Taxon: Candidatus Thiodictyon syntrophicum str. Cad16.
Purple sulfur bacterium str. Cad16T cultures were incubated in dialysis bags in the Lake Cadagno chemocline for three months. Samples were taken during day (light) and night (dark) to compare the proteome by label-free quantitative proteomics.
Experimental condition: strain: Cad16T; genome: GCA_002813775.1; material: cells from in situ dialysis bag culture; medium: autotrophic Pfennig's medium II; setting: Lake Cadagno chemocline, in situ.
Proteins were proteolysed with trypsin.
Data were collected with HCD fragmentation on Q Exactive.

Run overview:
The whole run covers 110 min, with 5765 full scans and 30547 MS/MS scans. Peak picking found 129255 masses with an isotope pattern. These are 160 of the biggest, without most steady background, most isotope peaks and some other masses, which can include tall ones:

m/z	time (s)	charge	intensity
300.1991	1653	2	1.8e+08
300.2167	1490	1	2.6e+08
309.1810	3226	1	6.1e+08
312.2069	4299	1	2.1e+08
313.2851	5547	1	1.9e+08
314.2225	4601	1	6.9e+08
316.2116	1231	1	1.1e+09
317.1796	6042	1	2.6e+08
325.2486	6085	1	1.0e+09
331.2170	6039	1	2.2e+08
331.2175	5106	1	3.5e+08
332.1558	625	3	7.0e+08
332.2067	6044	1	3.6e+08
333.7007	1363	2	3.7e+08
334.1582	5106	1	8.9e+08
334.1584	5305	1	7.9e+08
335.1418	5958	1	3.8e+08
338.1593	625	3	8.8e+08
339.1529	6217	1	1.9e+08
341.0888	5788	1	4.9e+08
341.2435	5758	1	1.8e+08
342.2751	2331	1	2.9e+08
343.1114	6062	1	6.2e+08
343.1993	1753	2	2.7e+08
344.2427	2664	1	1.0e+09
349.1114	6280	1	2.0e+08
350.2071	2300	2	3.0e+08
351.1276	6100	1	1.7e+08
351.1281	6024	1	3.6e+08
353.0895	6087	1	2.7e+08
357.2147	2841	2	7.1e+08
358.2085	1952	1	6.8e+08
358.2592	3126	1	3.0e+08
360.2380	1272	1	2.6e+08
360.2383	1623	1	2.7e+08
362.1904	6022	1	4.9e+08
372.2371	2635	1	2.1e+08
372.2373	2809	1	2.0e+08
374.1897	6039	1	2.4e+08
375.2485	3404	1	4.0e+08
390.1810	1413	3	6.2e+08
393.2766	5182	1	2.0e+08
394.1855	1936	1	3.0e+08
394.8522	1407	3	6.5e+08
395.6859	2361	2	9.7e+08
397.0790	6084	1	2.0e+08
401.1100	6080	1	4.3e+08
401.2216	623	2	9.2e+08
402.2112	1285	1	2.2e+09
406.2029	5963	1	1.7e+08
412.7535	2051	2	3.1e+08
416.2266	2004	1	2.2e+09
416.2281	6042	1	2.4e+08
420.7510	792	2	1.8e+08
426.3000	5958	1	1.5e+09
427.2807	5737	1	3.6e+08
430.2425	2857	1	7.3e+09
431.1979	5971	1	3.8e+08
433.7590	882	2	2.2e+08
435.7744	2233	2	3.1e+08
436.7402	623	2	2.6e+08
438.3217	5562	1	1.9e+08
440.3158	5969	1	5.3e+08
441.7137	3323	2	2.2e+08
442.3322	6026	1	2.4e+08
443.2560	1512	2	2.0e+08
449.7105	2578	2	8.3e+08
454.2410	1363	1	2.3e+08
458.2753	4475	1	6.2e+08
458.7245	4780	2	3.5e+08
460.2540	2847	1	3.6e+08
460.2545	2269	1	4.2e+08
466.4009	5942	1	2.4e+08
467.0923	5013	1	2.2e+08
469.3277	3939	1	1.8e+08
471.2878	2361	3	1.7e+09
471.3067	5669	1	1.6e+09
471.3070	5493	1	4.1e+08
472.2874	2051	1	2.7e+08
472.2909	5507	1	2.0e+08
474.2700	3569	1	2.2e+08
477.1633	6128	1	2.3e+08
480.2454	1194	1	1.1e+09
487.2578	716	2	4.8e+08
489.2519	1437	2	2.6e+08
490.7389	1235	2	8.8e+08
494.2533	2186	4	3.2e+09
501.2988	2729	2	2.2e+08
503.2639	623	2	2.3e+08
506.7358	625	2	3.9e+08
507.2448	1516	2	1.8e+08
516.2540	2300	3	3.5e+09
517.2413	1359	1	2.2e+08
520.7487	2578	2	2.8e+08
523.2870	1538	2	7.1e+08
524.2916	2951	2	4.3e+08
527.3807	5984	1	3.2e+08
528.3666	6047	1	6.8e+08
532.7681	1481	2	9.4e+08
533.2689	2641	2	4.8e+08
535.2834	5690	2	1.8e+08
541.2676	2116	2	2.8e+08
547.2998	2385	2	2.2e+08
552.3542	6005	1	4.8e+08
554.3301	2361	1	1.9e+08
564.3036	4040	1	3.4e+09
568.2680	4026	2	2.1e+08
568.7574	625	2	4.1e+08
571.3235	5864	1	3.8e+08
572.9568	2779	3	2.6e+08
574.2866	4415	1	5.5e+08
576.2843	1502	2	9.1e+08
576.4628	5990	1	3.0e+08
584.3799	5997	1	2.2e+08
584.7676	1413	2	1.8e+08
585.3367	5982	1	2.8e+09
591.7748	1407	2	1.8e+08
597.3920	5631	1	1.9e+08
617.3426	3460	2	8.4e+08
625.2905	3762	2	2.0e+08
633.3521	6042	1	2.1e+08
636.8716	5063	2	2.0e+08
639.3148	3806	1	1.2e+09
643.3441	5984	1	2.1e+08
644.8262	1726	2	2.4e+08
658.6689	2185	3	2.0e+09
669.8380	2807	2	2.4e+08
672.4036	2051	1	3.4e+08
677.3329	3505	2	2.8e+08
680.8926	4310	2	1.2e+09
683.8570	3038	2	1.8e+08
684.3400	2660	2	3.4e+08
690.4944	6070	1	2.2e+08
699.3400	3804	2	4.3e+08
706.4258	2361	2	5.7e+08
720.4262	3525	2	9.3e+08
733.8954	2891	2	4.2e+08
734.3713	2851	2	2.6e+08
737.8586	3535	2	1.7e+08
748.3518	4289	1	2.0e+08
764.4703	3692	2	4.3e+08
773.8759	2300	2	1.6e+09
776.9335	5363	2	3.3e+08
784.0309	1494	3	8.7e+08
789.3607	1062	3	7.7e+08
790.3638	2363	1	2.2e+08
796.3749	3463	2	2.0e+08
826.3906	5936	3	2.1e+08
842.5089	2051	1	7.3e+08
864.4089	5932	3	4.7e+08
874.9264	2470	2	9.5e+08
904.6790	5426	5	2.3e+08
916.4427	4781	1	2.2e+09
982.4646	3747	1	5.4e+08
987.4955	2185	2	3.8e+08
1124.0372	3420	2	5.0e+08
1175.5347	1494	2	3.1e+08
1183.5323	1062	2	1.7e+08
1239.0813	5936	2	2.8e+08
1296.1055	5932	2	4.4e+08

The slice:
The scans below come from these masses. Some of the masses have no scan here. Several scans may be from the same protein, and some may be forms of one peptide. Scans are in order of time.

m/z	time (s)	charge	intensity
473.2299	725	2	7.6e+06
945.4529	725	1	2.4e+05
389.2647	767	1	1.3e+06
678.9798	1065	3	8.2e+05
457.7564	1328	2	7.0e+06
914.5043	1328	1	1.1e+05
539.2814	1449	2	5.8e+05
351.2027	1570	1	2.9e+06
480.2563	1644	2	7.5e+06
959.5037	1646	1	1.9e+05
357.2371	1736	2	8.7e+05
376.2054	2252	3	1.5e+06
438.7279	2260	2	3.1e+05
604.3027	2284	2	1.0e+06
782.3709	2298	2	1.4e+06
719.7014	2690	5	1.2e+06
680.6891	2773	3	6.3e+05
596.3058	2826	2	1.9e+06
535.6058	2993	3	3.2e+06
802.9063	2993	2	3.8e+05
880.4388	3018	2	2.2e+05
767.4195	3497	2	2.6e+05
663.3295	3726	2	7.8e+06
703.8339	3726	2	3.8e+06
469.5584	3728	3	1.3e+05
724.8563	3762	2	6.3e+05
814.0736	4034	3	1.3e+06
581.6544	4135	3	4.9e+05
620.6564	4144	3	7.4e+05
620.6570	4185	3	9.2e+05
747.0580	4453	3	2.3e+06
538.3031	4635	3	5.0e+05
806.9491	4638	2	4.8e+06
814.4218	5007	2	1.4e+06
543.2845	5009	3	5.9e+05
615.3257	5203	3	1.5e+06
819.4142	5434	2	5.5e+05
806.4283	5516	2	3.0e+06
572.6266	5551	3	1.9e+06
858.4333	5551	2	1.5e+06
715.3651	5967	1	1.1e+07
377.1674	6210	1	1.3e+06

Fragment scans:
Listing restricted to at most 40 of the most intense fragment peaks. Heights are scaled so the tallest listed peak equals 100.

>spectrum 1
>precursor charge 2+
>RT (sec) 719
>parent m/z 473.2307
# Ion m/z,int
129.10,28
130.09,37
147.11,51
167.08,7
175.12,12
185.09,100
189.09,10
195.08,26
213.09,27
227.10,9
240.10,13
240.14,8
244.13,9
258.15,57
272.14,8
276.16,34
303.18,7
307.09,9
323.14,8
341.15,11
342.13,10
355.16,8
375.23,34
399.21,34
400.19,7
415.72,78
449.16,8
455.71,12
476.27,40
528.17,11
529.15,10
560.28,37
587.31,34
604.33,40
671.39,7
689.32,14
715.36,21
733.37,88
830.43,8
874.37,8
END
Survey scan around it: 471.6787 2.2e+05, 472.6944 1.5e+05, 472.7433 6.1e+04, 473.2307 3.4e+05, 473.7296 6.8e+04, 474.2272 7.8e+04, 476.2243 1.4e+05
Fragment matches:
  129.10 y1-H2O
  130.09 y1-NH3
  147.11 y1
  185.09 a2
  195.08 b2-H2O
  213.09 b2
  227.10 int. PE
  258.15 y2-H2O
  276.16 y2
  342.13 b3
  355.16 int. PEQ
  375.23 y3
  415.72 y7++
  476.27 y4
  587.31 y5-NH3
  604.33 y5
  715.36 y6-H2O
  733.37 y6
  830.43 y7
ID: DPEQTVEK (prob. 99%)
From: Elongation factor Ts (tsf, A0A2K8UCL3, Candidatus Thiodictyon)

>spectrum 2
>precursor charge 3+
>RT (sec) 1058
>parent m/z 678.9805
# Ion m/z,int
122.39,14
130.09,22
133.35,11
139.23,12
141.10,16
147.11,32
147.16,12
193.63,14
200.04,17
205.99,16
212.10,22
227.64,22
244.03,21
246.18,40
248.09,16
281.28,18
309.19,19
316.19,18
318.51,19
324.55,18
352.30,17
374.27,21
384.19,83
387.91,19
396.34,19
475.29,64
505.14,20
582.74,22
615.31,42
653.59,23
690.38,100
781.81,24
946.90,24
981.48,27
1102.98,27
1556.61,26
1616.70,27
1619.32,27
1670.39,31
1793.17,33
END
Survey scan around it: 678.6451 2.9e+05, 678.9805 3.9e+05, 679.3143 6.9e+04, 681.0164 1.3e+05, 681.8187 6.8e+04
Fragment matches: no ion series assigned
ID: unidentified

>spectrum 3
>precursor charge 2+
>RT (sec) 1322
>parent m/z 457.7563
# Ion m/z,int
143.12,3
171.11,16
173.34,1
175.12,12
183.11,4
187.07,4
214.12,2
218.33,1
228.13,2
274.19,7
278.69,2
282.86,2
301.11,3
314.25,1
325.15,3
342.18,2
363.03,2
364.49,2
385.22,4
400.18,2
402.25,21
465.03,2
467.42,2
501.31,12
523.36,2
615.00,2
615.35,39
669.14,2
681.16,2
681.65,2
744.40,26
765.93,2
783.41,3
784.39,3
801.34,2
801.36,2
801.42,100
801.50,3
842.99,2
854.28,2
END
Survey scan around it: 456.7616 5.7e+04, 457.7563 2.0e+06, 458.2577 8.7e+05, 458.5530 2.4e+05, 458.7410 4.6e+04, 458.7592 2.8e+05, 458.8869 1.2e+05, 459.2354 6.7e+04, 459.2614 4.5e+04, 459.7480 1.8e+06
Fragment matches:
  143.12 a2
  171.11 b2
  175.12 y1
  187.07 int. GE
  214.12 int. NV
  228.13 int. VQ
  274.19 y2
  301.11 int. GEN
  342.18 int. NVQ
  385.22 y3-NH3
  400.18 int. GENV
  402.25 y3
  501.31 y4
  615.35 y5
  744.40 y6
  783.41 y7-H2O
  784.39 y7-NH3
  801.42 y7
ID: IGENVQVR (prob. 99%)
From: Elongation factor Ts (tsf, A0A2K8UCL3, Candidatus Thiodictyon)

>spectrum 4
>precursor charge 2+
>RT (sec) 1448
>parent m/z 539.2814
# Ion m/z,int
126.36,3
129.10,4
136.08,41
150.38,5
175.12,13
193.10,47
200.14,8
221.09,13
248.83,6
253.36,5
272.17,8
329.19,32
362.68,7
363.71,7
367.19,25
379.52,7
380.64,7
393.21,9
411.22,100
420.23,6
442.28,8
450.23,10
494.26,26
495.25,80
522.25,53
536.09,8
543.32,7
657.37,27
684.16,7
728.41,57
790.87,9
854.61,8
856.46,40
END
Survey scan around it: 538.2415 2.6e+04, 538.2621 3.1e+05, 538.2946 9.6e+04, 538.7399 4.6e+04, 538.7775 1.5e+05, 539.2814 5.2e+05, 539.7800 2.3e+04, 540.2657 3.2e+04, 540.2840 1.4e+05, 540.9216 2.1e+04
Fragment matches:
  136.08 imm. Y
  175.12 y1
  193.10 a2
  221.09 b2
  272.17 y2
  329.19 y3
  442.28 y4
  543.32 y5
  657.37 y6
  728.41 y7
  856.46 y8
ID: GYQANTLGPR as its M+1 isotope (prob. 99%)
From: Outer membrane protein assembly factor BamA (bamA, A0A2K8UH73, Candidatus Thiodictyon)

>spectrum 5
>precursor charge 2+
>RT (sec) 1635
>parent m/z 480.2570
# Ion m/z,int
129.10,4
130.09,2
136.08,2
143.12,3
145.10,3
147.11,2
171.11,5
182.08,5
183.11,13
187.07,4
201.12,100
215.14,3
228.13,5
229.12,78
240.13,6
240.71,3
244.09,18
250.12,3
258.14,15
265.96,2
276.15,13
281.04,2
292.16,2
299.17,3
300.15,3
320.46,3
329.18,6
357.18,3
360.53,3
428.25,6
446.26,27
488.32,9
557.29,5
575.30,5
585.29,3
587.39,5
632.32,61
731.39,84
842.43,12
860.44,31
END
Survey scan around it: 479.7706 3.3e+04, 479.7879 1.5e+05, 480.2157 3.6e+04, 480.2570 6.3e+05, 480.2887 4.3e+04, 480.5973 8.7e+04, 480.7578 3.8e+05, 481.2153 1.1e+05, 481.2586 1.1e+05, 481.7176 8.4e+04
Fragment matches:
  129.10 y1-H2O
  130.09 y1-NH3
  143.12 int. GL-CO
  147.11 y1
  171.11 int. GL
  187.07 int. GE
  201.12 a2
  229.12 b2
  244.09 int. GEG
  258.14 y2-H2O
  276.15 y2
  300.15 int. EGL
  357.18 int. GEGL
  428.25 y4-H2O
  446.26 y4
  557.29 y5-H2O
  575.30 y5
  632.32 y6
  731.39 y7
  842.43 y8-H2O
  860.44 y8
ID: VEVGEGLEK (prob. 99%)
From: Elongation factor Ts (tsf, A0A2K8UCL3, Candidatus Thiodictyon)

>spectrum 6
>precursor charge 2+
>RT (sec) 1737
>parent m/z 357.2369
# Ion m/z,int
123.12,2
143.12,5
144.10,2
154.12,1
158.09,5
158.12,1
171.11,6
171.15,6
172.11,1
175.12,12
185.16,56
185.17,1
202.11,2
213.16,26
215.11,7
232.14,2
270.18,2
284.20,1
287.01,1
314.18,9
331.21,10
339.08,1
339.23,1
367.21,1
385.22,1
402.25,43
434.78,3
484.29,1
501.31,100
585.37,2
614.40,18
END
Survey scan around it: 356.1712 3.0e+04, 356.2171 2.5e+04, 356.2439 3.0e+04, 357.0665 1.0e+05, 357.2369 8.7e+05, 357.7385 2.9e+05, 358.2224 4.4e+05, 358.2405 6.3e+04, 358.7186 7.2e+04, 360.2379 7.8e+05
Fragment matches:
  143.12 int. VA-CO
  158.09 y1-NH3
  171.11 int. VA
  175.12 y1
  185.16 a2
  213.16 b2
  215.11 y2-NH3
  232.14 y2
  270.18 int. VAV
  284.20 int. LVA
  314.18 y3-NH3
  331.21 y3
  385.22 y4-NH3
  402.25 y4
  484.29 y5-NH3
  501.31 y5
  614.40 y6
ID: VLVAVGR (prob. 99%)
From: Dihydrolipoyl dehydrogenase (THSYN_19235, A0A2K8UBB2, Candidatus Thiodictyon)

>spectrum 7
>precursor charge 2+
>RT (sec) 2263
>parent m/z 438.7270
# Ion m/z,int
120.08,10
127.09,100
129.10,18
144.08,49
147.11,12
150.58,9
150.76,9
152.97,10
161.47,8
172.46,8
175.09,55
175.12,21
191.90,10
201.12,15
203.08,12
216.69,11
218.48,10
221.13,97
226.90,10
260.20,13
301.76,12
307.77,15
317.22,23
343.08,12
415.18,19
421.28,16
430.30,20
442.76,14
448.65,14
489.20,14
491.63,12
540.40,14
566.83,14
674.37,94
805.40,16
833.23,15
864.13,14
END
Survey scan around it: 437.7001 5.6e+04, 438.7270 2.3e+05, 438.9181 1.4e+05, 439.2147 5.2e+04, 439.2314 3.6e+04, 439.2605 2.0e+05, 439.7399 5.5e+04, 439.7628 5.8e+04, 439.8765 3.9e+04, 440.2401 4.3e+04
Fragment matches:
  129.10 y1-H2O
  147.11 y1
  175.09 a2
  203.08 b2
  260.20 y2
  317.22 y3
  415.18 int. DEIG
  430.30 y4
  489.20 int. MDEI
  674.37 y6
ID: AMDEIGLK (prob. 95%)
From: Outer membrane protein assembly factor BamA (bamA, A0A2K8UH73, Candidatus Thiodictyon)

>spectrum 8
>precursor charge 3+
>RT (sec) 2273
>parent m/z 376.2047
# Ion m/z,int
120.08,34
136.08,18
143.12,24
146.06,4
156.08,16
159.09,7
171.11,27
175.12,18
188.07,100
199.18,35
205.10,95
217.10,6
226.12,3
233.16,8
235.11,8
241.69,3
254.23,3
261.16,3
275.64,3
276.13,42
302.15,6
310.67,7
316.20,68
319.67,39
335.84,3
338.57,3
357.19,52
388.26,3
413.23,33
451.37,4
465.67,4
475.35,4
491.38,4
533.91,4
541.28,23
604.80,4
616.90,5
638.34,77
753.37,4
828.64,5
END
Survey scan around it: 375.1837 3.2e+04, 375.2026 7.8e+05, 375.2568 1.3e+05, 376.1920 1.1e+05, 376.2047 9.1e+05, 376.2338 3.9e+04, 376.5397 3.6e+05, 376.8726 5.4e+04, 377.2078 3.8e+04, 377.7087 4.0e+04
Fragment matches:
  120.08 imm. F
  175.12 y1
  199.18 a2
  310.67 y5-H2O++
  319.67 y5++
  413.23 y3
  541.28 y4
  638.34 y5
  753.37 y6
ID: LLFDPQTHR (prob. 99%)
From: Dihydrolipoyl dehydrogenase (THSYN_19235, A0A2K8UBB2, Candidatus Thiodictyon)

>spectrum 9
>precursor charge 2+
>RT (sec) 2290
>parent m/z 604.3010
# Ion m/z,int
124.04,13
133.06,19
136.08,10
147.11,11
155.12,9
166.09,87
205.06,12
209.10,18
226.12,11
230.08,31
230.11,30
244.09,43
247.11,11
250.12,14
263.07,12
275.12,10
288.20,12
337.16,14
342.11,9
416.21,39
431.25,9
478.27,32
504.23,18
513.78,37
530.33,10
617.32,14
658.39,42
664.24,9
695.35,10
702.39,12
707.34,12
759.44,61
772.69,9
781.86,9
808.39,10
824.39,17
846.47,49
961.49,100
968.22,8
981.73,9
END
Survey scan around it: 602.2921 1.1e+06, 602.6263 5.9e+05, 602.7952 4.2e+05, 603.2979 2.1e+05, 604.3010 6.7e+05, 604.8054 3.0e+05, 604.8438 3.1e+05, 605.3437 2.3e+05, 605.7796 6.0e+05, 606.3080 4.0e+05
Fragment matches:
  230.11 int. TGA
  247.11 b2
  288.20 y2
  530.33 y4
  658.39 y6
  759.44 y7
  846.47 y8
  961.49 y9
ID: VM[Oxidation]DSTGALEIR (prob. 99%)
From: Dihydrolipoyl dehydrogenase (THSYN_19235, A0A2K8UBB2, Candidatus Thiodictyon)

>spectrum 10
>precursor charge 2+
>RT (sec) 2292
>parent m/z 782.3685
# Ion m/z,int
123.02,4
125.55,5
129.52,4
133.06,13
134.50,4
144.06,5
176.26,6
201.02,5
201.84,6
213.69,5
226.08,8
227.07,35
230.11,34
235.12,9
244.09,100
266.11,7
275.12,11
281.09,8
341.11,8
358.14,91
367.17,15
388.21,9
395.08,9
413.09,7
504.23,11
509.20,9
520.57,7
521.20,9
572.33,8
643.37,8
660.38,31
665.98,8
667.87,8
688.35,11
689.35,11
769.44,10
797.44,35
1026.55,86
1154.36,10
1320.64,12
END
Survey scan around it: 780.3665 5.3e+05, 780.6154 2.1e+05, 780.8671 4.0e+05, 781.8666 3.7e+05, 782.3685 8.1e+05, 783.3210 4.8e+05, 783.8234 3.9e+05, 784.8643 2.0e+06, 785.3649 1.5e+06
Fragment matches:
  226.08 b2-H2O
  227.07 b2-NH3
  244.09 b2
  341.11 b3-NH3
  358.14 b3
  1320.64 y12
ID: NENFADEVAALQKD (prob. 45%)
From: Elongation factor Ts (tsf, A0A2K8UCL3, Candidatus Thiodictyon), if the peptide is right

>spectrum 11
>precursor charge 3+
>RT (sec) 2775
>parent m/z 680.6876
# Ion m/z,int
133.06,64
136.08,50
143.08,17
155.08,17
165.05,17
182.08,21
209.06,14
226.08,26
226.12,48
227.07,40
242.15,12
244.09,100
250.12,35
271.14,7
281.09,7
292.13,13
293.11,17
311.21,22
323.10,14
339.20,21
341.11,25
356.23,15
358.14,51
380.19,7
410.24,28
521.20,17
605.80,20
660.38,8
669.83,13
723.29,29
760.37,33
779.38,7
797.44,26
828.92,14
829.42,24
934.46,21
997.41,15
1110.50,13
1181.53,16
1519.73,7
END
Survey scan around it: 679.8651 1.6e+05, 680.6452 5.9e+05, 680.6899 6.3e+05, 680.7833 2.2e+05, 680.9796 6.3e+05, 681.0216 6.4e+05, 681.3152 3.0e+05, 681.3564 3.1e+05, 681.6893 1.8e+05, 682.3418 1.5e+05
Fragment matches:
  136.08 imm. Y
  143.08 b2
  271.14 b4
  779.38 y14++
  828.92 y15++
  829.42 y15++ iso1
  934.46 y8
ID: AAAGIVITASHNPYQDNGIK (prob. 90%)
From: Phosphoglucosamine mutase (glmM, A0A2K8UEV0, Candidatus Thiodictyon)

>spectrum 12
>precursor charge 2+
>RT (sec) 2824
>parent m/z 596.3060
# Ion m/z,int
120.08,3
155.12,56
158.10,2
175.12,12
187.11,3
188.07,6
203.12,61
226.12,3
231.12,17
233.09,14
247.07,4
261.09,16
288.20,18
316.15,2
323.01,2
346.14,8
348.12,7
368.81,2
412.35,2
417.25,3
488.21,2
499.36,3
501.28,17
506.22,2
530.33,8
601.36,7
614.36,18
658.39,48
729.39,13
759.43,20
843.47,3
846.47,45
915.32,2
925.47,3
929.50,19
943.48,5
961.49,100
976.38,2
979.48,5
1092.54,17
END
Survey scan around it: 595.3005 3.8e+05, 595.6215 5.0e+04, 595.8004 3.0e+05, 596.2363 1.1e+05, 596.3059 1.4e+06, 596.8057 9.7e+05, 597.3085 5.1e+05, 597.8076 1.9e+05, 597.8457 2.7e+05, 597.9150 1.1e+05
Compared with scan 9, this peptide measures about 15.99 Da lighter. Shared peaks include scan 9's y2, y4, y6, y7, y8 and y9. Shifted by that mass: that scan's b2 to 231.12.
Fragment matches:
  175.12 y1
  203.12 a2
  231.12 b2
  247.07 int. MD
  288.20 y2
  346.14 b3
  417.25 y3
  530.33 y4
  601.36 y5
  658.39 y6
  759.43 y7
  846.47 y8
  943.48 y9-H2O
  961.49 y9
  1092.54 y10
ID: VMDSTGALEIR (prob. 99%)
From: Dihydrolipoyl dehydrogenase (THSYN_19235, A0A2K8UBB2, Candidatus Thiodictyon)

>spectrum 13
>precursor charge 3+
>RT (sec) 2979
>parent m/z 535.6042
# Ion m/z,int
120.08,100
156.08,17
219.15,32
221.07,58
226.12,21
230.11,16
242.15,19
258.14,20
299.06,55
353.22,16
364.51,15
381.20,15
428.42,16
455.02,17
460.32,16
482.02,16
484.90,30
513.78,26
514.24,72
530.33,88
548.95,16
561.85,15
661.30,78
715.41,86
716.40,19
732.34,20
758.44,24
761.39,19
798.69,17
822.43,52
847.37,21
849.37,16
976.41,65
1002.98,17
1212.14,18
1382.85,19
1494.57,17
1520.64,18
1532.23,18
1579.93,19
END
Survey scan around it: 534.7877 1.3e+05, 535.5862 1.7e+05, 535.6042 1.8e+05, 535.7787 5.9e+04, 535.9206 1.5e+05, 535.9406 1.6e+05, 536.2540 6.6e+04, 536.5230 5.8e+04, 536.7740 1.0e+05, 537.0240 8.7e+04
Fragment matches:
  120.08 imm. F
  242.15 int. VAA
  258.14 y2-NH3
  514.24 b4
  530.33 y5
  661.30 b5
  732.34 b6
  758.44 y7
  847.37 b7
  976.41 b8
ID: RNENFADEVAALQK (prob. 90%)
From: Elongation factor Ts (tsf, A0A2K8UCL3, Candidatus Thiodictyon)

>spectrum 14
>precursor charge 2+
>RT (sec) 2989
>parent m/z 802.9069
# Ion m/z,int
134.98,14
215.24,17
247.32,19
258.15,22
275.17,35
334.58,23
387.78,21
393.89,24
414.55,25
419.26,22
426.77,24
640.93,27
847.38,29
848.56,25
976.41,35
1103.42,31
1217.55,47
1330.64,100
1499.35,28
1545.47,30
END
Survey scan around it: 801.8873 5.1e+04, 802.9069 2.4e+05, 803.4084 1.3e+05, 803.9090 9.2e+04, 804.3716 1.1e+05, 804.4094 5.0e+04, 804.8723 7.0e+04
Fragment matches:
  258.15 y2-NH3
  275.17 y2
  976.41 b8
  1217.55 b11
  1330.64 b12
ID: RNENFADEVAALQK (prob. 90%)
From: Elongation factor Ts (tsf, A0A2K8UCL3, Candidatus Thiodictyon)

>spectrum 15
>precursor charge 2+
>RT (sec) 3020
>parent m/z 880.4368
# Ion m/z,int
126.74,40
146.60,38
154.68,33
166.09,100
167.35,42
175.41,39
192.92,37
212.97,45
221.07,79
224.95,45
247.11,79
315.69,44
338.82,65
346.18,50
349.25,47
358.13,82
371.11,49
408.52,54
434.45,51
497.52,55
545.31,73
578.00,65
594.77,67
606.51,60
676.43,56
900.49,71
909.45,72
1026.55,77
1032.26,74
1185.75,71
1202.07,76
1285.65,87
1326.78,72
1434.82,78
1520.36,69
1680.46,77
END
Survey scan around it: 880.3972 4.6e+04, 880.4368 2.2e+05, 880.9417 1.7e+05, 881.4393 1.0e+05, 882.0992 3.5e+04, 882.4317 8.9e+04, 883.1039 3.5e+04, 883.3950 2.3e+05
Fragment matches:
  247.11 b2
  346.18 b3
  545.31 y5
  900.49 y8
  1285.65 y13
ID: VM[Oxidation]VEGAEGAQVQALADR (prob. 85%)
From: Phosphoglucosamine mutase (glmM, A0A2K8UEV0, Candidatus Thiodictyon)

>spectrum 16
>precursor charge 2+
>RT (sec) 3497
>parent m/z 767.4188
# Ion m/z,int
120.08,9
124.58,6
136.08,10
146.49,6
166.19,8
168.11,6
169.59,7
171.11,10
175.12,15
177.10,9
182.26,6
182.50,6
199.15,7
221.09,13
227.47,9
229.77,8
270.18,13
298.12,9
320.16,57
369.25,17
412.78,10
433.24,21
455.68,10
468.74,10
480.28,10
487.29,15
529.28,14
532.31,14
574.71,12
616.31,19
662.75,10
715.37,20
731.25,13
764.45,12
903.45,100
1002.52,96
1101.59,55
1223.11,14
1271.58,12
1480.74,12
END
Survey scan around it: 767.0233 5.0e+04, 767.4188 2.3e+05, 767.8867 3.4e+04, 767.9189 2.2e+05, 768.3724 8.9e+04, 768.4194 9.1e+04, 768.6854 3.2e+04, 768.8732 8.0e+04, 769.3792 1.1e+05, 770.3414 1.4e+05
Fragment matches:
  136.08 imm. Y
  175.12 y1
  221.09 b2
  270.18 int. GVL
  320.16 b3
  369.25 int. GVLV
  433.24 b4
  529.28 y4
  532.31 b5
  616.31 y5
  715.37 y6
  903.45 y8
  1002.52 y9
  1101.59 y10
ID: YGVLVVSTVSPQER (prob. 99%)
From: Outer membrane protein assembly factor BamA (bamA, A0A2K8UH73, Candidatus Thiodictyon)

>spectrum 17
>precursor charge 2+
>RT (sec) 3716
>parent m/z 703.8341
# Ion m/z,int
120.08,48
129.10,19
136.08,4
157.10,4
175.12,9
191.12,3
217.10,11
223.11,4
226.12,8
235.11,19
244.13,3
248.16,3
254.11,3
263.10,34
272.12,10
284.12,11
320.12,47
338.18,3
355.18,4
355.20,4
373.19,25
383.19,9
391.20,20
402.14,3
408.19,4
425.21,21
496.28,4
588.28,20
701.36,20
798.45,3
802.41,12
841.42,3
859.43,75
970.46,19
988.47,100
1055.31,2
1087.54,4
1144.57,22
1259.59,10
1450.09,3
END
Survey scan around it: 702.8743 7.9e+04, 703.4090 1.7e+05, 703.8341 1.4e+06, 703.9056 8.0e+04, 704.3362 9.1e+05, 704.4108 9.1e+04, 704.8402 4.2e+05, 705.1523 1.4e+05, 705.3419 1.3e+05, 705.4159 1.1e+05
Fragment matches:
  120.08 imm. F
  129.10 int. GV-CO
  136.08 imm. Y
  157.10 int. GV
  175.12 y1
  235.11 a2
  263.10 b2
  272.12 int. DGV
  320.12 b3
  338.18 y2
  408.19 y3-NH3
  425.21 y3
  588.28 y4
  701.36 y5
  802.41 y6
  841.42 y7-H2O
  859.43 y7
  970.46 y8-H2O
  988.47 y8
  1087.54 y9
  1144.57 y10
  1259.59 y11
ID: FDGVEGTLYSYR (prob. 99%)
From: Elongation factor Ts (tsf, A0A2K8UCL3, Candidatus Thiodictyon)

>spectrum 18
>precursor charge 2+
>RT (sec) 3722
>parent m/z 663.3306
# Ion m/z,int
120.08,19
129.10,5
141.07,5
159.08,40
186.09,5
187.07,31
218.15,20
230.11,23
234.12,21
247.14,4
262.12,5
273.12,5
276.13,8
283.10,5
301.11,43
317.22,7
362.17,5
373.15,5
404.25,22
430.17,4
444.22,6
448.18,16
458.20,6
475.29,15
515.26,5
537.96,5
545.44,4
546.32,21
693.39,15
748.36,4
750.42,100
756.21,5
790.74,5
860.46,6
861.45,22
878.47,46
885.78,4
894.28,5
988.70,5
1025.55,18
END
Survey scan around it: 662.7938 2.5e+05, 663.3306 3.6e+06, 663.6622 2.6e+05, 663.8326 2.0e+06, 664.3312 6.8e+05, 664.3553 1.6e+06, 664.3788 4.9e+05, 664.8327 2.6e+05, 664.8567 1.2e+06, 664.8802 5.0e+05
Fragment matches:
  120.08 imm. F
  129.10 y1-H2O
  159.08 a2
  186.09 int. AN
  187.07 b2
  218.15 y2
  230.11 int. AAS
  234.12 int. NF-CO
  262.12 int. NF
  273.12 a3
  276.13 int. FQ
  283.10 b3-H2O
  301.11 b3
  317.22 y3
  404.25 y4
  430.17 b4-H2O
  448.18 b4
  475.29 y5
  546.32 y6
  693.39 y7
  750.42 y8
  860.46 y9-H2O
  861.45 y9-NH3
  878.47 y9
  1025.55 y10
ID: DANFQGFAASVAK (prob. 99%)
From: Elongation factor Ts (tsf, A0A2K8UCL3, Candidatus Thiodictyon)

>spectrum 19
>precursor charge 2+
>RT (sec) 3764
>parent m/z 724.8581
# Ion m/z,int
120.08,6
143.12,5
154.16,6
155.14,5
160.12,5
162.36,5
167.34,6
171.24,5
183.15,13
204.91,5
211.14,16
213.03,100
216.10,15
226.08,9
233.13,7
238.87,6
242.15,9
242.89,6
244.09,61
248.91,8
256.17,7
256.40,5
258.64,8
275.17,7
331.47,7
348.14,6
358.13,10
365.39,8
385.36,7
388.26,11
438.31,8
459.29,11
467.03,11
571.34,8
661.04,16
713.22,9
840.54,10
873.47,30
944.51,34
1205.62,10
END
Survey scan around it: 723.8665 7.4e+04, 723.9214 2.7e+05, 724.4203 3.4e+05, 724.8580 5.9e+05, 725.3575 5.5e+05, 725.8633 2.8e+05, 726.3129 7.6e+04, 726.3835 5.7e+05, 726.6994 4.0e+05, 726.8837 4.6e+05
Fragment matches:
  120.08 imm. F
  216.10 a2
  226.08 b2-H2O
  242.15 int. VAA
  244.09 b2
  256.17 int. AAL
  275.17 y2
  358.13 b3
  388.26 y3
  459.29 y4
  873.47 y8
  944.51 y9
  1205.62 y11
ID: NENFADEVAALQK (prob. 99%)
From: Elongation factor Ts (tsf, A0A2K8UCL3, Candidatus Thiodictyon)

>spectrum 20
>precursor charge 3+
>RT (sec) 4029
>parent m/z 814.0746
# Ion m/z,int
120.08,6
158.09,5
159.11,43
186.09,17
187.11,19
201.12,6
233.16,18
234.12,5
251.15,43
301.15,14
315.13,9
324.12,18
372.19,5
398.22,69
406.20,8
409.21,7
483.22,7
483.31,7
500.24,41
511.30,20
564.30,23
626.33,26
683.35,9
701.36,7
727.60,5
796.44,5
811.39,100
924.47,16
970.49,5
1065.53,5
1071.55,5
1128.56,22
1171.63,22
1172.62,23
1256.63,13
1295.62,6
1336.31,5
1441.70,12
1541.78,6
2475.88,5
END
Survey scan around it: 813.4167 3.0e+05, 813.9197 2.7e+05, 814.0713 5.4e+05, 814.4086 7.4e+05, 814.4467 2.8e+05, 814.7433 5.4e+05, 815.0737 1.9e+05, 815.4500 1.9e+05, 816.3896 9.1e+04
Fragment matches:
  120.08 imm. F
  158.09 y1-NH3
  159.11 a2
  186.09 int. NA
  187.11 b2
  201.12 int. VT
  301.15 b3
  315.13 int. NAE
  372.19 b4
  406.20 y7++
  483.22 b5-H2O
  500.24 y4
  811.39 y7
  924.47 y8
  970.49 y19++
  1071.55 y9
  1128.56 y10
  1256.63 y11
  1295.62 b14-NH3
  1441.70 y13
ID: SVNAEAAGVTVNAQGFIPVDGHMR (prob. 90%)
From: Dihydrolipoyl dehydrogenase (THSYN_19235, A0A2K8UBB2, Candidatus Thiodictyon)

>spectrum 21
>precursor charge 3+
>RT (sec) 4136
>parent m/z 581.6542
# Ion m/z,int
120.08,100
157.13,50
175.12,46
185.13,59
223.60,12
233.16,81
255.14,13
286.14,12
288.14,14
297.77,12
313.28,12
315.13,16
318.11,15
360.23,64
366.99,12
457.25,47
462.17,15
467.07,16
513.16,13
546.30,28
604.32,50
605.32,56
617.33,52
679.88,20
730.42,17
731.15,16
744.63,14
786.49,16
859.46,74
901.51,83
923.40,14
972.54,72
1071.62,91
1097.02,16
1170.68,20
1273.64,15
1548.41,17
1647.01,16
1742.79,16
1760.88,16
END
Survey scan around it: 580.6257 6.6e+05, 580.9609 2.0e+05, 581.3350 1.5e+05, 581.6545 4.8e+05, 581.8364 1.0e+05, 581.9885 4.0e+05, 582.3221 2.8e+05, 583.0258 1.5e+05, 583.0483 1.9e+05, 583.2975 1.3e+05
Fragment matches:
  157.13 a2
  175.12 y1
  185.13 b2
  288.14 int. GMV
  315.13 int. AADG
  318.11 int. EGM
  360.23 y3
  457.25 y4-H2O
  546.30 y5
  617.33 y6
  679.88 y13++
  730.42 y7
  859.46 y8
  972.54 y9
  1071.62 y10
  1170.68 y11
ID: IAAEGMVVIELAADGKR (prob. 99%)
From: Elongation factor Ts (tsf, A0A2K8UCL3, Candidatus Thiodictyon)

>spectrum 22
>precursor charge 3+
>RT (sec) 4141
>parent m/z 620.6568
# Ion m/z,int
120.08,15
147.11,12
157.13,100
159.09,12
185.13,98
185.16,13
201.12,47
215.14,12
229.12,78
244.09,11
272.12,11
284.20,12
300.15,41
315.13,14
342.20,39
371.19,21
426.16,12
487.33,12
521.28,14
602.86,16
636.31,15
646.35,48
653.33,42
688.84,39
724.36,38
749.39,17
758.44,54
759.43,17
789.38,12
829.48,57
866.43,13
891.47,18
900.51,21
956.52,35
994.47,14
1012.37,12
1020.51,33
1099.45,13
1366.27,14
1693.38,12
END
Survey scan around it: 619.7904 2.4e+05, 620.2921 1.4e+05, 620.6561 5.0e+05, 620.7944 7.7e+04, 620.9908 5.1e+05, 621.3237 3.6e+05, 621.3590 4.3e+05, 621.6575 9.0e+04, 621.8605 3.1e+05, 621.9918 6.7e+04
Fragment matches:
  147.11 y1
  157.13 a2
  185.13 b2
  244.09 int. AGD
  272.12 int. EAA
  284.20 b3
  300.15 int. VEA
  315.13 int. AAGD
  371.19 int. VEAA
  521.28 y4
  636.31 y5
  653.33 y12++
  688.84 y13++
  724.36 y14++
  749.39 y6
  891.47 y8
  956.52 y9-CH4SO
  1020.51 y9
ID: ALVEAAGDIEAAIDAM[Oxidation]RK (prob. 99%)
From: Elongation factor Ts (tsf, A0A2K8UCL3, Candidatus Thiodictyon)
Probable co-eluting peptide: LDLAAGVDVQIK, charge 2, m/z 621.36; its peaks: b2 229.12, b3 342.20, y4 487.33, y7 758.44, y8 829.48, y9 900.51

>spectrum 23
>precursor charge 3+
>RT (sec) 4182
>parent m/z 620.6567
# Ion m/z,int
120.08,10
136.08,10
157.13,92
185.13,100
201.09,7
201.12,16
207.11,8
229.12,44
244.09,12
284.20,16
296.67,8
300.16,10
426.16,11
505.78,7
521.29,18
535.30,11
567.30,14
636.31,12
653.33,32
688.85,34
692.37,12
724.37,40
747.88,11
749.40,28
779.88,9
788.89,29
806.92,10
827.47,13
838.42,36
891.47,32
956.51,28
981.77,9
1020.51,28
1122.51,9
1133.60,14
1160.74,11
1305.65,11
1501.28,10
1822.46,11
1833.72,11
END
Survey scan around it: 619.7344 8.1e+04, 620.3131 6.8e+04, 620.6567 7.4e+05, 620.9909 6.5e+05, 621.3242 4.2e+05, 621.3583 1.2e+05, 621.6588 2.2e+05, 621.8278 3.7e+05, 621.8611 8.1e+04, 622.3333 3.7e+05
Same precursor as scan 22. The peaks in common include that scan's y4, y5, y6, y8, y9, y12++, y13++ and y14++.
Fragment matches:
  157.13 a2
  185.13 b2
  201.09 int. EA
  201.12 int. VE-CO
  229.12 int. VE
  244.09 int. AGD
  284.20 b3
  300.16 int. VEA
  521.29 y4
  535.30 y10-CH4SO++
  567.30 y10++
  636.31 y5
  653.33 y12++
  688.85 y13++
  692.37 y14-CH4SO++
  724.37 y14++
  749.40 y6
  779.88 y15-H2O++
  788.89 y15++
  827.47 y8-CH4SO
  838.42 y16++
  891.47 y8
  956.51 y9-CH4SO
  1020.51 y9
  1133.60 y10
  1305.65 y12
ID: ALVEAAGDIEAAIDAM[Oxidation]RK (prob. 99%)
From: Elongation factor Ts (tsf, A0A2K8UCL3, Candidatus Thiodictyon)

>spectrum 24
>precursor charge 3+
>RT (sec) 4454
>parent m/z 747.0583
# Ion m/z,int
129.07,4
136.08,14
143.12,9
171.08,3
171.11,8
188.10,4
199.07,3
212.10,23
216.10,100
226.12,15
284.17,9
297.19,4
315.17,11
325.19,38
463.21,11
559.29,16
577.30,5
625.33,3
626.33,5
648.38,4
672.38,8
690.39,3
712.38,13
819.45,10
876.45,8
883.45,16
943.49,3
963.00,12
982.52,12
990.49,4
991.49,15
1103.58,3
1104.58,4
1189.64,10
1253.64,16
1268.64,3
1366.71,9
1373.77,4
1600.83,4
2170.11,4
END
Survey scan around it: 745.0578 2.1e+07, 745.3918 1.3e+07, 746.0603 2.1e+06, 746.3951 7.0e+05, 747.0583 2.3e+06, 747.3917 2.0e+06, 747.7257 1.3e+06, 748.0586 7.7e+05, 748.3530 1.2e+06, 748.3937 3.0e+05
Fragment matches:
  136.08 imm. Y
  143.12 int. IG-CO
  171.11 int. IG
  188.10 a2
  199.07 b2-NH3
  212.10 int. PN
  216.10 b2
  284.17 y2
  315.17 b3
  325.19 int. PNI
  559.29 int. PNIYA
  648.38 y6-CH4SO
  672.38 int. PNIYAI
  712.38 y6
  819.45 y8-CH4SO
  883.45 y8
  963.00 y18++
  982.52 y9
  1189.64 y12-CH4SO
  1253.64 y12
  1366.71 y13
  1600.83 y15
ID: TNVPNIYAIGDVVGNPM[Oxidation]LAHK (prob. 90%)
From: Dihydrolipoyl dehydrogenase (THSYN_19235, A0A2K8UBB2, Candidatus Thiodictyon)

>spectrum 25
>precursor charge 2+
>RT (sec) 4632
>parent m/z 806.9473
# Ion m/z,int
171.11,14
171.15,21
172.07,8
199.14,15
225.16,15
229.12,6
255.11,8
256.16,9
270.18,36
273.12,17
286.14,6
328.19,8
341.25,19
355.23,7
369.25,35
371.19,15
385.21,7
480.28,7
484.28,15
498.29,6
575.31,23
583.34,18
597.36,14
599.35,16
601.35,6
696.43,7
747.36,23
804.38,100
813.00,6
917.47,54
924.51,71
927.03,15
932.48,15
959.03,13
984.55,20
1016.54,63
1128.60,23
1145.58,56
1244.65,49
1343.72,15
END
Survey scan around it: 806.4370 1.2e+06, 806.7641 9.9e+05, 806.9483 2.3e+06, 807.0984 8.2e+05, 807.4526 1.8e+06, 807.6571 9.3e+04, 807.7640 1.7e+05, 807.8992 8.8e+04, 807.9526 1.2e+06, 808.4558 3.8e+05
Fragment matches:
  171.11 b2
  171.15 int. VV-CO
  199.14 int. VV
  229.12 int. VE
  256.16 int. GVV
  270.18 b3
  328.19 int. VVE
  341.25 a4
  355.23 int. GVVV
  369.25 b4
  575.31 y5
  597.36 b6
  696.43 b7
  747.36 y7
  804.38 y8
  917.47 y9
  1016.54 y10
  1145.58 y11
  1244.65 y12
  1343.72 y13
ID: IGVVVEVIGGDETLGR (prob. 99%)
From: Elongation factor Ts (tsf, A0A2K8UCL3, Candidatus Thiodictyon)

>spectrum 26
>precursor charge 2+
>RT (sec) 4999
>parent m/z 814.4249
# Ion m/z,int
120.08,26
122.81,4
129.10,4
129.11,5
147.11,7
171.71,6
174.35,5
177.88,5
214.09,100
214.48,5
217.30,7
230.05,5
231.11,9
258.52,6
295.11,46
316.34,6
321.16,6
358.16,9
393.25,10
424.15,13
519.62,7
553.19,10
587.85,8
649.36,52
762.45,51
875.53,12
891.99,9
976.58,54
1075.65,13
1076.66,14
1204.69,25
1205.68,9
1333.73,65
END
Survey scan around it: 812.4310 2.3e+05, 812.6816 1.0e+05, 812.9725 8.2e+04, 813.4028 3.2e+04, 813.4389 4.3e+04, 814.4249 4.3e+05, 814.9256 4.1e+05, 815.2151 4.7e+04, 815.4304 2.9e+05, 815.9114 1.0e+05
Fragment matches:
  120.08 imm. F
  129.10 y1-H2O
  147.11 y1
  231.11 b2-CH4SO
  295.11 b2
  358.16 int. EEV
  393.25 y3
  424.15 b3
  553.19 b4
  649.36 y6
  762.45 y7
  875.53 y8
  976.58 y9
  1075.65 y10
  1076.66 y10 iso1
  1204.69 y11
  1333.73 y12
ID: FM[Oxidation]EEVTLLGQAFVK (prob. 99%)
From: Elongation factor Ts (tsf, A0A2K8UCL3, Candidatus Thiodictyon)

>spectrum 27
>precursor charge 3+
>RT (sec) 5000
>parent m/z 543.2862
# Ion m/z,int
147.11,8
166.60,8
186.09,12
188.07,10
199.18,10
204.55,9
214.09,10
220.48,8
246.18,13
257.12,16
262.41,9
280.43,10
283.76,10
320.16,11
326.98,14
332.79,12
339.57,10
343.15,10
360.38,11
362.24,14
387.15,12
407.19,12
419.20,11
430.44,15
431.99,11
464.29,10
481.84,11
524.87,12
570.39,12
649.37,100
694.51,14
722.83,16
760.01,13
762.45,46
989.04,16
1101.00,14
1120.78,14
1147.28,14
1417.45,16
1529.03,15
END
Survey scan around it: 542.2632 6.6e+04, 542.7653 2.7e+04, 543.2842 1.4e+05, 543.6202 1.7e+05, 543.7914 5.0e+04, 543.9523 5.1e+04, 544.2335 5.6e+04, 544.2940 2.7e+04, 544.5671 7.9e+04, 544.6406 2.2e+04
Same neutral mass as scan 26, at another charge and at about the same time. The peaks in common include scan 26's y1, y6 and y7.
Fragment matches:
  147.11 y1
  246.18 y2
  257.12 int. GQA
  464.29 y4
  649.37 y6
  762.45 y7
ID: FM[Oxidation]EEVTLLGQAFVK (prob. 90%)
From: Elongation factor Ts (tsf, A0A2K8UCL3, Candidatus Thiodictyon)

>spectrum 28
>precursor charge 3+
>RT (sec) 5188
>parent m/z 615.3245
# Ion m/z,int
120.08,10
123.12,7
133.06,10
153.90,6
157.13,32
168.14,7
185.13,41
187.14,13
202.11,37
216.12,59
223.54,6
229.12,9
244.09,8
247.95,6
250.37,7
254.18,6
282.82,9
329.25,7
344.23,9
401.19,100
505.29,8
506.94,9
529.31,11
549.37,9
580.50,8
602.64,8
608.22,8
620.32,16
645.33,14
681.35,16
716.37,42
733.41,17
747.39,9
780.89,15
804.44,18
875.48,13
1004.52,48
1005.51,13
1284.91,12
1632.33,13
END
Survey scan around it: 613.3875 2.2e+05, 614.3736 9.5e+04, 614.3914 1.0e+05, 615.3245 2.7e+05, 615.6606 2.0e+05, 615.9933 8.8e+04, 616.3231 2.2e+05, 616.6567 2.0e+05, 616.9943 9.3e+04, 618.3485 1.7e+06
Relative to scan 23, this peptide measures about 16.00 Da lighter. The peaks in common include that scan's b2. Moved by the same mass: scan 23's y4 to 505.29, y5 to 620.32, y6 to 733.41, y8 to 875.48, y9 to 1004.52.
Fragment matches:
  157.13 a2
  185.13 b2
  244.09 int. AGD
  505.29 y4
  620.32 y5
  645.33 y12++
  716.37 y14++
  733.41 y6
  780.89 y15++
  804.44 y7
  875.48 y8
  1004.52 y9
ID: ALVEAAGDIEAAIDAMRK (prob. 99%)
From: Elongation factor Ts (tsf, A0A2K8UCL3, Candidatus Thiodictyon)

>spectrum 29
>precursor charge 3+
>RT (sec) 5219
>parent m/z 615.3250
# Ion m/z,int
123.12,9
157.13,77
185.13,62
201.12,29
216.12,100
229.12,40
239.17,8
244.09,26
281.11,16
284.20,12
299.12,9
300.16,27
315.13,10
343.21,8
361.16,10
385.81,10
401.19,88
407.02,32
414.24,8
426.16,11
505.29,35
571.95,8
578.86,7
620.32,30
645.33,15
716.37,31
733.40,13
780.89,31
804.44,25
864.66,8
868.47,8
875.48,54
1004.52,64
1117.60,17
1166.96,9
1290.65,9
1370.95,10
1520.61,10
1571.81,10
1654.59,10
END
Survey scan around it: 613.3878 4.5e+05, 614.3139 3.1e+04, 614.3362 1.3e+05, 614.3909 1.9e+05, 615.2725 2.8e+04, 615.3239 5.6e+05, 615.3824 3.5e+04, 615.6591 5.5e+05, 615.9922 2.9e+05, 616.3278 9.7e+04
Same precursor as scan 28. Recurring here: that scan's y5, y6, y7, y8, y9, y12++, y14++ and y15++.
Fragment matches:
  157.13 a2
  185.13 b2
  201.12 int. VE-CO
  229.12 int. VE
  244.09 int. AGD
  284.20 b3
  300.16 int. VEA
  315.13 int. AAGD
  505.29 y4
  620.32 y5
  645.33 y12++
  716.37 y14++
  733.40 y6
  780.89 y15++
  804.44 y7
  875.48 y8
  1004.52 y9
  1117.60 y10
ID: ALVEAAGDIEAAIDAMRK (prob. 99%)
From: Elongation factor Ts (tsf, A0A2K8UCL3, Candidatus Thiodictyon)

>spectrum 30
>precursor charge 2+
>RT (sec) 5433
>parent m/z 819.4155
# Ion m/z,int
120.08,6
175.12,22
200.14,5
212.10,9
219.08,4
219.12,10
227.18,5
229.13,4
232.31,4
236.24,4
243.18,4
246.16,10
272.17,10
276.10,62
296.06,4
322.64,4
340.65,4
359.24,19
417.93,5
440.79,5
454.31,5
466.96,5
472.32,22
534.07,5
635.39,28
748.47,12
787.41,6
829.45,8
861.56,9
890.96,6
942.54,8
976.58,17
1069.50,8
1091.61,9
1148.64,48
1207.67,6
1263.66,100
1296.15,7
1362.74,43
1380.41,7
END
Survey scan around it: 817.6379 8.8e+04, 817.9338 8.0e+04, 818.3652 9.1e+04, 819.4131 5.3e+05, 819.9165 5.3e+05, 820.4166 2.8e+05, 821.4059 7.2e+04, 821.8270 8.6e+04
Fragment matches:
  175.12 y1
  212.10 b3-CH4SO
  219.08 int. AM[Oxidation]
  227.18 int. LL
  229.13 y2-NH3
  246.16 y2
  276.10 b3
  359.24 y3
  454.31 y4-H2O
  472.32 y4
  635.39 y5
  748.47 y6
  861.56 y7
  976.58 y8
  1091.61 y9
  1148.64 y10
  1263.66 y11
  1362.74 y12
ID: GAM[Oxidation]VDGDDLLYIIAR (prob. 99%)
From: Phosphoglucosamine mutase (glmM, A0A2K8UEV0, Candidatus Thiodictyon)

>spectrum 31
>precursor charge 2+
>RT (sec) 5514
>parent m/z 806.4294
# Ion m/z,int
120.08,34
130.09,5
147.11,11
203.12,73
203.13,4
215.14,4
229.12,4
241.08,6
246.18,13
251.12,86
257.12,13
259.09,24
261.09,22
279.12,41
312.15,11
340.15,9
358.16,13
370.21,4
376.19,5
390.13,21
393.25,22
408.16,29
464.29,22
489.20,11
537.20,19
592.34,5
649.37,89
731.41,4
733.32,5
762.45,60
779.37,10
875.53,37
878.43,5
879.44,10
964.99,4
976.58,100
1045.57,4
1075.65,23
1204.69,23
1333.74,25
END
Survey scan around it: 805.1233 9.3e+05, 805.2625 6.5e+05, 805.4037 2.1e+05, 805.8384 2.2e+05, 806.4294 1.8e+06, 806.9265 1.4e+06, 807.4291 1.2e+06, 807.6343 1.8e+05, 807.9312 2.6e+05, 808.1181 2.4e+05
Relative to scan 26, the neutral mass is about 15.99 Da lighter. Recurring here: that scan's y3, y6, y7, y8, y9, y10, y11 and y12. Shifted by that mass: that scan's b2 to 279.12, b3 to 408.16, b4 to 537.20.
Fragment matches:
  120.08 imm. F
  130.09 y1-NH3
  147.11 y1
  215.14 int. TL
  229.12 int. EV
  241.08 int. EE-H2O
  246.18 y2
  251.12 a2
  257.12 int. GQA
  259.09 int. EE
  261.09 int. ME
  279.12 b2
  340.15 int. EEV-H2O
  358.16 int. EEV
  370.21 int. LGQA
  390.13 int. MEE
  393.25 y3
  408.16 b3
  464.29 y4
  489.20 int. MEEV
  537.20 b4
  592.34 y5
  649.37 y6
  762.45 y7
  875.53 y8
  976.58 y9
  1075.65 y10
  1204.69 y11
  1333.74 y12
ID: FMEEVTLLGQAFVK (prob. 99%)
From: Elongation factor Ts (tsf, A0A2K8UCL3, Candidatus Thiodictyon)

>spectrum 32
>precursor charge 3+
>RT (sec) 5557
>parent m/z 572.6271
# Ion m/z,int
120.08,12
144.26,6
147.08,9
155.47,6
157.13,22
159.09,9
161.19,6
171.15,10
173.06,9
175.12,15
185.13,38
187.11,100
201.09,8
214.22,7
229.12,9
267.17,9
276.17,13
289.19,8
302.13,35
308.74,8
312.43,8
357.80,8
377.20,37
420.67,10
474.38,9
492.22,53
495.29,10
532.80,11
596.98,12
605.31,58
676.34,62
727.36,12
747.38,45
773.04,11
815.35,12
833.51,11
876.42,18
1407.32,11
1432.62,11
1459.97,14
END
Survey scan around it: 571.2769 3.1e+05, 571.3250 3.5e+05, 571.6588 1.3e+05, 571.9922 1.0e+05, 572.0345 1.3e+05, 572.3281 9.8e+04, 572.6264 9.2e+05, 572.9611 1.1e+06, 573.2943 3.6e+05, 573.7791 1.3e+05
Compared with scan 28, the neutral mass is about 128.09 Da lighter. The peaks in common include scan 28's b2. Moved by the same mass: scan 28's y4 to 377.20 (y3 here), y5 to 492.22 (y4 here), y6 to 605.31 (y5 here), y7 to 676.34 (y6 here), y8 to 747.38 (y7 here).
Fragment matches:
  157.13 a2
  173.06 int. GD
  175.12 y1
  185.13 b2
  201.09 int. EA
  229.12 int. VE
  377.20 y3
  492.22 y4
  605.31 y5
  676.34 y6
  727.36 b8
  747.38 y7
  876.42 y8
ID: ALVEAAGDIEAAIDAMR (prob. 99%)
From: Elongation factor Ts (tsf, A0A2K8UCL3, Candidatus Thiodictyon)

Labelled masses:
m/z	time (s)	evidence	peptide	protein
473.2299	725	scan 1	DPEQTVEK	tsf
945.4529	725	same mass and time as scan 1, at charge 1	DPEQTVEK	tsf
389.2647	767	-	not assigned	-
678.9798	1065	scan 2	not assigned	-
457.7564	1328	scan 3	IGENVQVR	tsf
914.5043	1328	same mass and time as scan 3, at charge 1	IGENVQVR	tsf
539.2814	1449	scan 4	GYQANTLGPR as its M+1 isotope	bamA
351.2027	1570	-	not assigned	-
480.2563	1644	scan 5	VEVGEGLEK	tsf
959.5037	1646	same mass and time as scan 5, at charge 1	VEVGEGLEK	tsf
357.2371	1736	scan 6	VLVAVGR	Dihydrolipoyl dehydrogenase (A0A2K8UBB2)
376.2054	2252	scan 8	LLFDPQTHR	Dihydrolipoyl dehydrogenase (A0A2K8UBB2)
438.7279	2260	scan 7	AMDEIGLK	bamA
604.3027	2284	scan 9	VM[Oxidation]DSTGALEIR	Dihydrolipoyl dehydrogenase (A0A2K8UBB2)
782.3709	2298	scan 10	NENFADEVAALQKD (only a guess)	tsf, if the peptide is right
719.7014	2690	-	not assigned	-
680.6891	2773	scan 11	AAAGIVITASHNPYQDNGIK	glmM
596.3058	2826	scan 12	VMDSTGALEIR	Dihydrolipoyl dehydrogenase (A0A2K8UBB2)
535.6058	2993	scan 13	RNENFADEVAALQK	tsf
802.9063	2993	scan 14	RNENFADEVAALQK	tsf
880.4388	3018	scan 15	VM[Oxidation]VEGAEGAQVQALADR	glmM
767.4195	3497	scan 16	YGVLVVSTVSPQER	bamA
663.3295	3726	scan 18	DANFQGFAASVAK	tsf
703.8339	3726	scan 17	FDGVEGTLYSYR	tsf
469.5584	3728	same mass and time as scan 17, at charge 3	FDGVEGTLYSYR	tsf
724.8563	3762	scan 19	NENFADEVAALQK	tsf
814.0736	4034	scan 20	SVNAEAAGVTVNAQGFIPVDGHMR	Dihydrolipoyl dehydrogenase (A0A2K8UBB2)
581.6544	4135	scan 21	IAAEGMVVIELAADGKR	tsf
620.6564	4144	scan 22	ALVEAAGDIEAAIDAM[Oxidation]RK	tsf
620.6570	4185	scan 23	ALVEAAGDIEAAIDAM[Oxidation]RK	tsf
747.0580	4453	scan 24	TNVPNIYAIGDVVGNPM[Oxidation]LAHK	Dihydrolipoyl dehydrogenase (A0A2K8UBB2)
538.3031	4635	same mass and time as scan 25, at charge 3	IGVVVEVIGGDETLGR	tsf
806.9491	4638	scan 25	IGVVVEVIGGDETLGR	tsf
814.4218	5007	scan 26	FM[Oxidation]EEVTLLGQAFVK	tsf
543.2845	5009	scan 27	FM[Oxidation]EEVTLLGQAFVK	tsf
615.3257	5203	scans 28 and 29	ALVEAAGDIEAAIDAMRK	tsf
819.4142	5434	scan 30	GAM[Oxidation]VDGDDLLYIIAR	glmM
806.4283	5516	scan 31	FMEEVTLLGQAFVK	tsf
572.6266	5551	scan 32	ALVEAAGDIEAAIDAMR	tsf
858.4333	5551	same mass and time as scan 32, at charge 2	ALVEAAGDIEAAIDAMR	tsf
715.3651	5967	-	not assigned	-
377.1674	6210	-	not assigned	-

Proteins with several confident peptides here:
- Scans 1, 3, 5, 13, 14, 17, 18, 19, 21, 22, 23, 25, 26, 27, 28, 29, 31 and 32: 12 peptides of Elongation factor Ts (tsf, A0A2K8UCL3, Candidatus Thiodictyon). These scans cover residues 25-42, 55-71, 87-99, 136-143, 148-159, 164-179, 235-256 and 271-293 of its 294 residues. Scan 10 may belong here too.
- Scans 4, 7 and 16: 3 peptides of Outer membrane protein assembly factor BamA (bamA, A0A2K8UH73, Candidatus Thiodictyon). These scans cover residues 95-102, 129-142 and 640-649 of its 758 residues.
- Scans 6, 8, 9, 12, 20 and 24: 5 peptides of Dihydrolipoyl dehydrogenase (THSYN_19235, A0A2K8UBB2, Candidatus Thiodictyon). These scans cover residues 181-191, 285-291, 297-341 and 417-425 of its 490 residues.
- Scans 11, 15 and 30: 3 peptides of Phosphoglucosamine mutase (glmM, A0A2K8UEV0, Candidatus Thiodictyon). These scans cover residues 91-110, 252-266 and 418-434 of its 448 residues.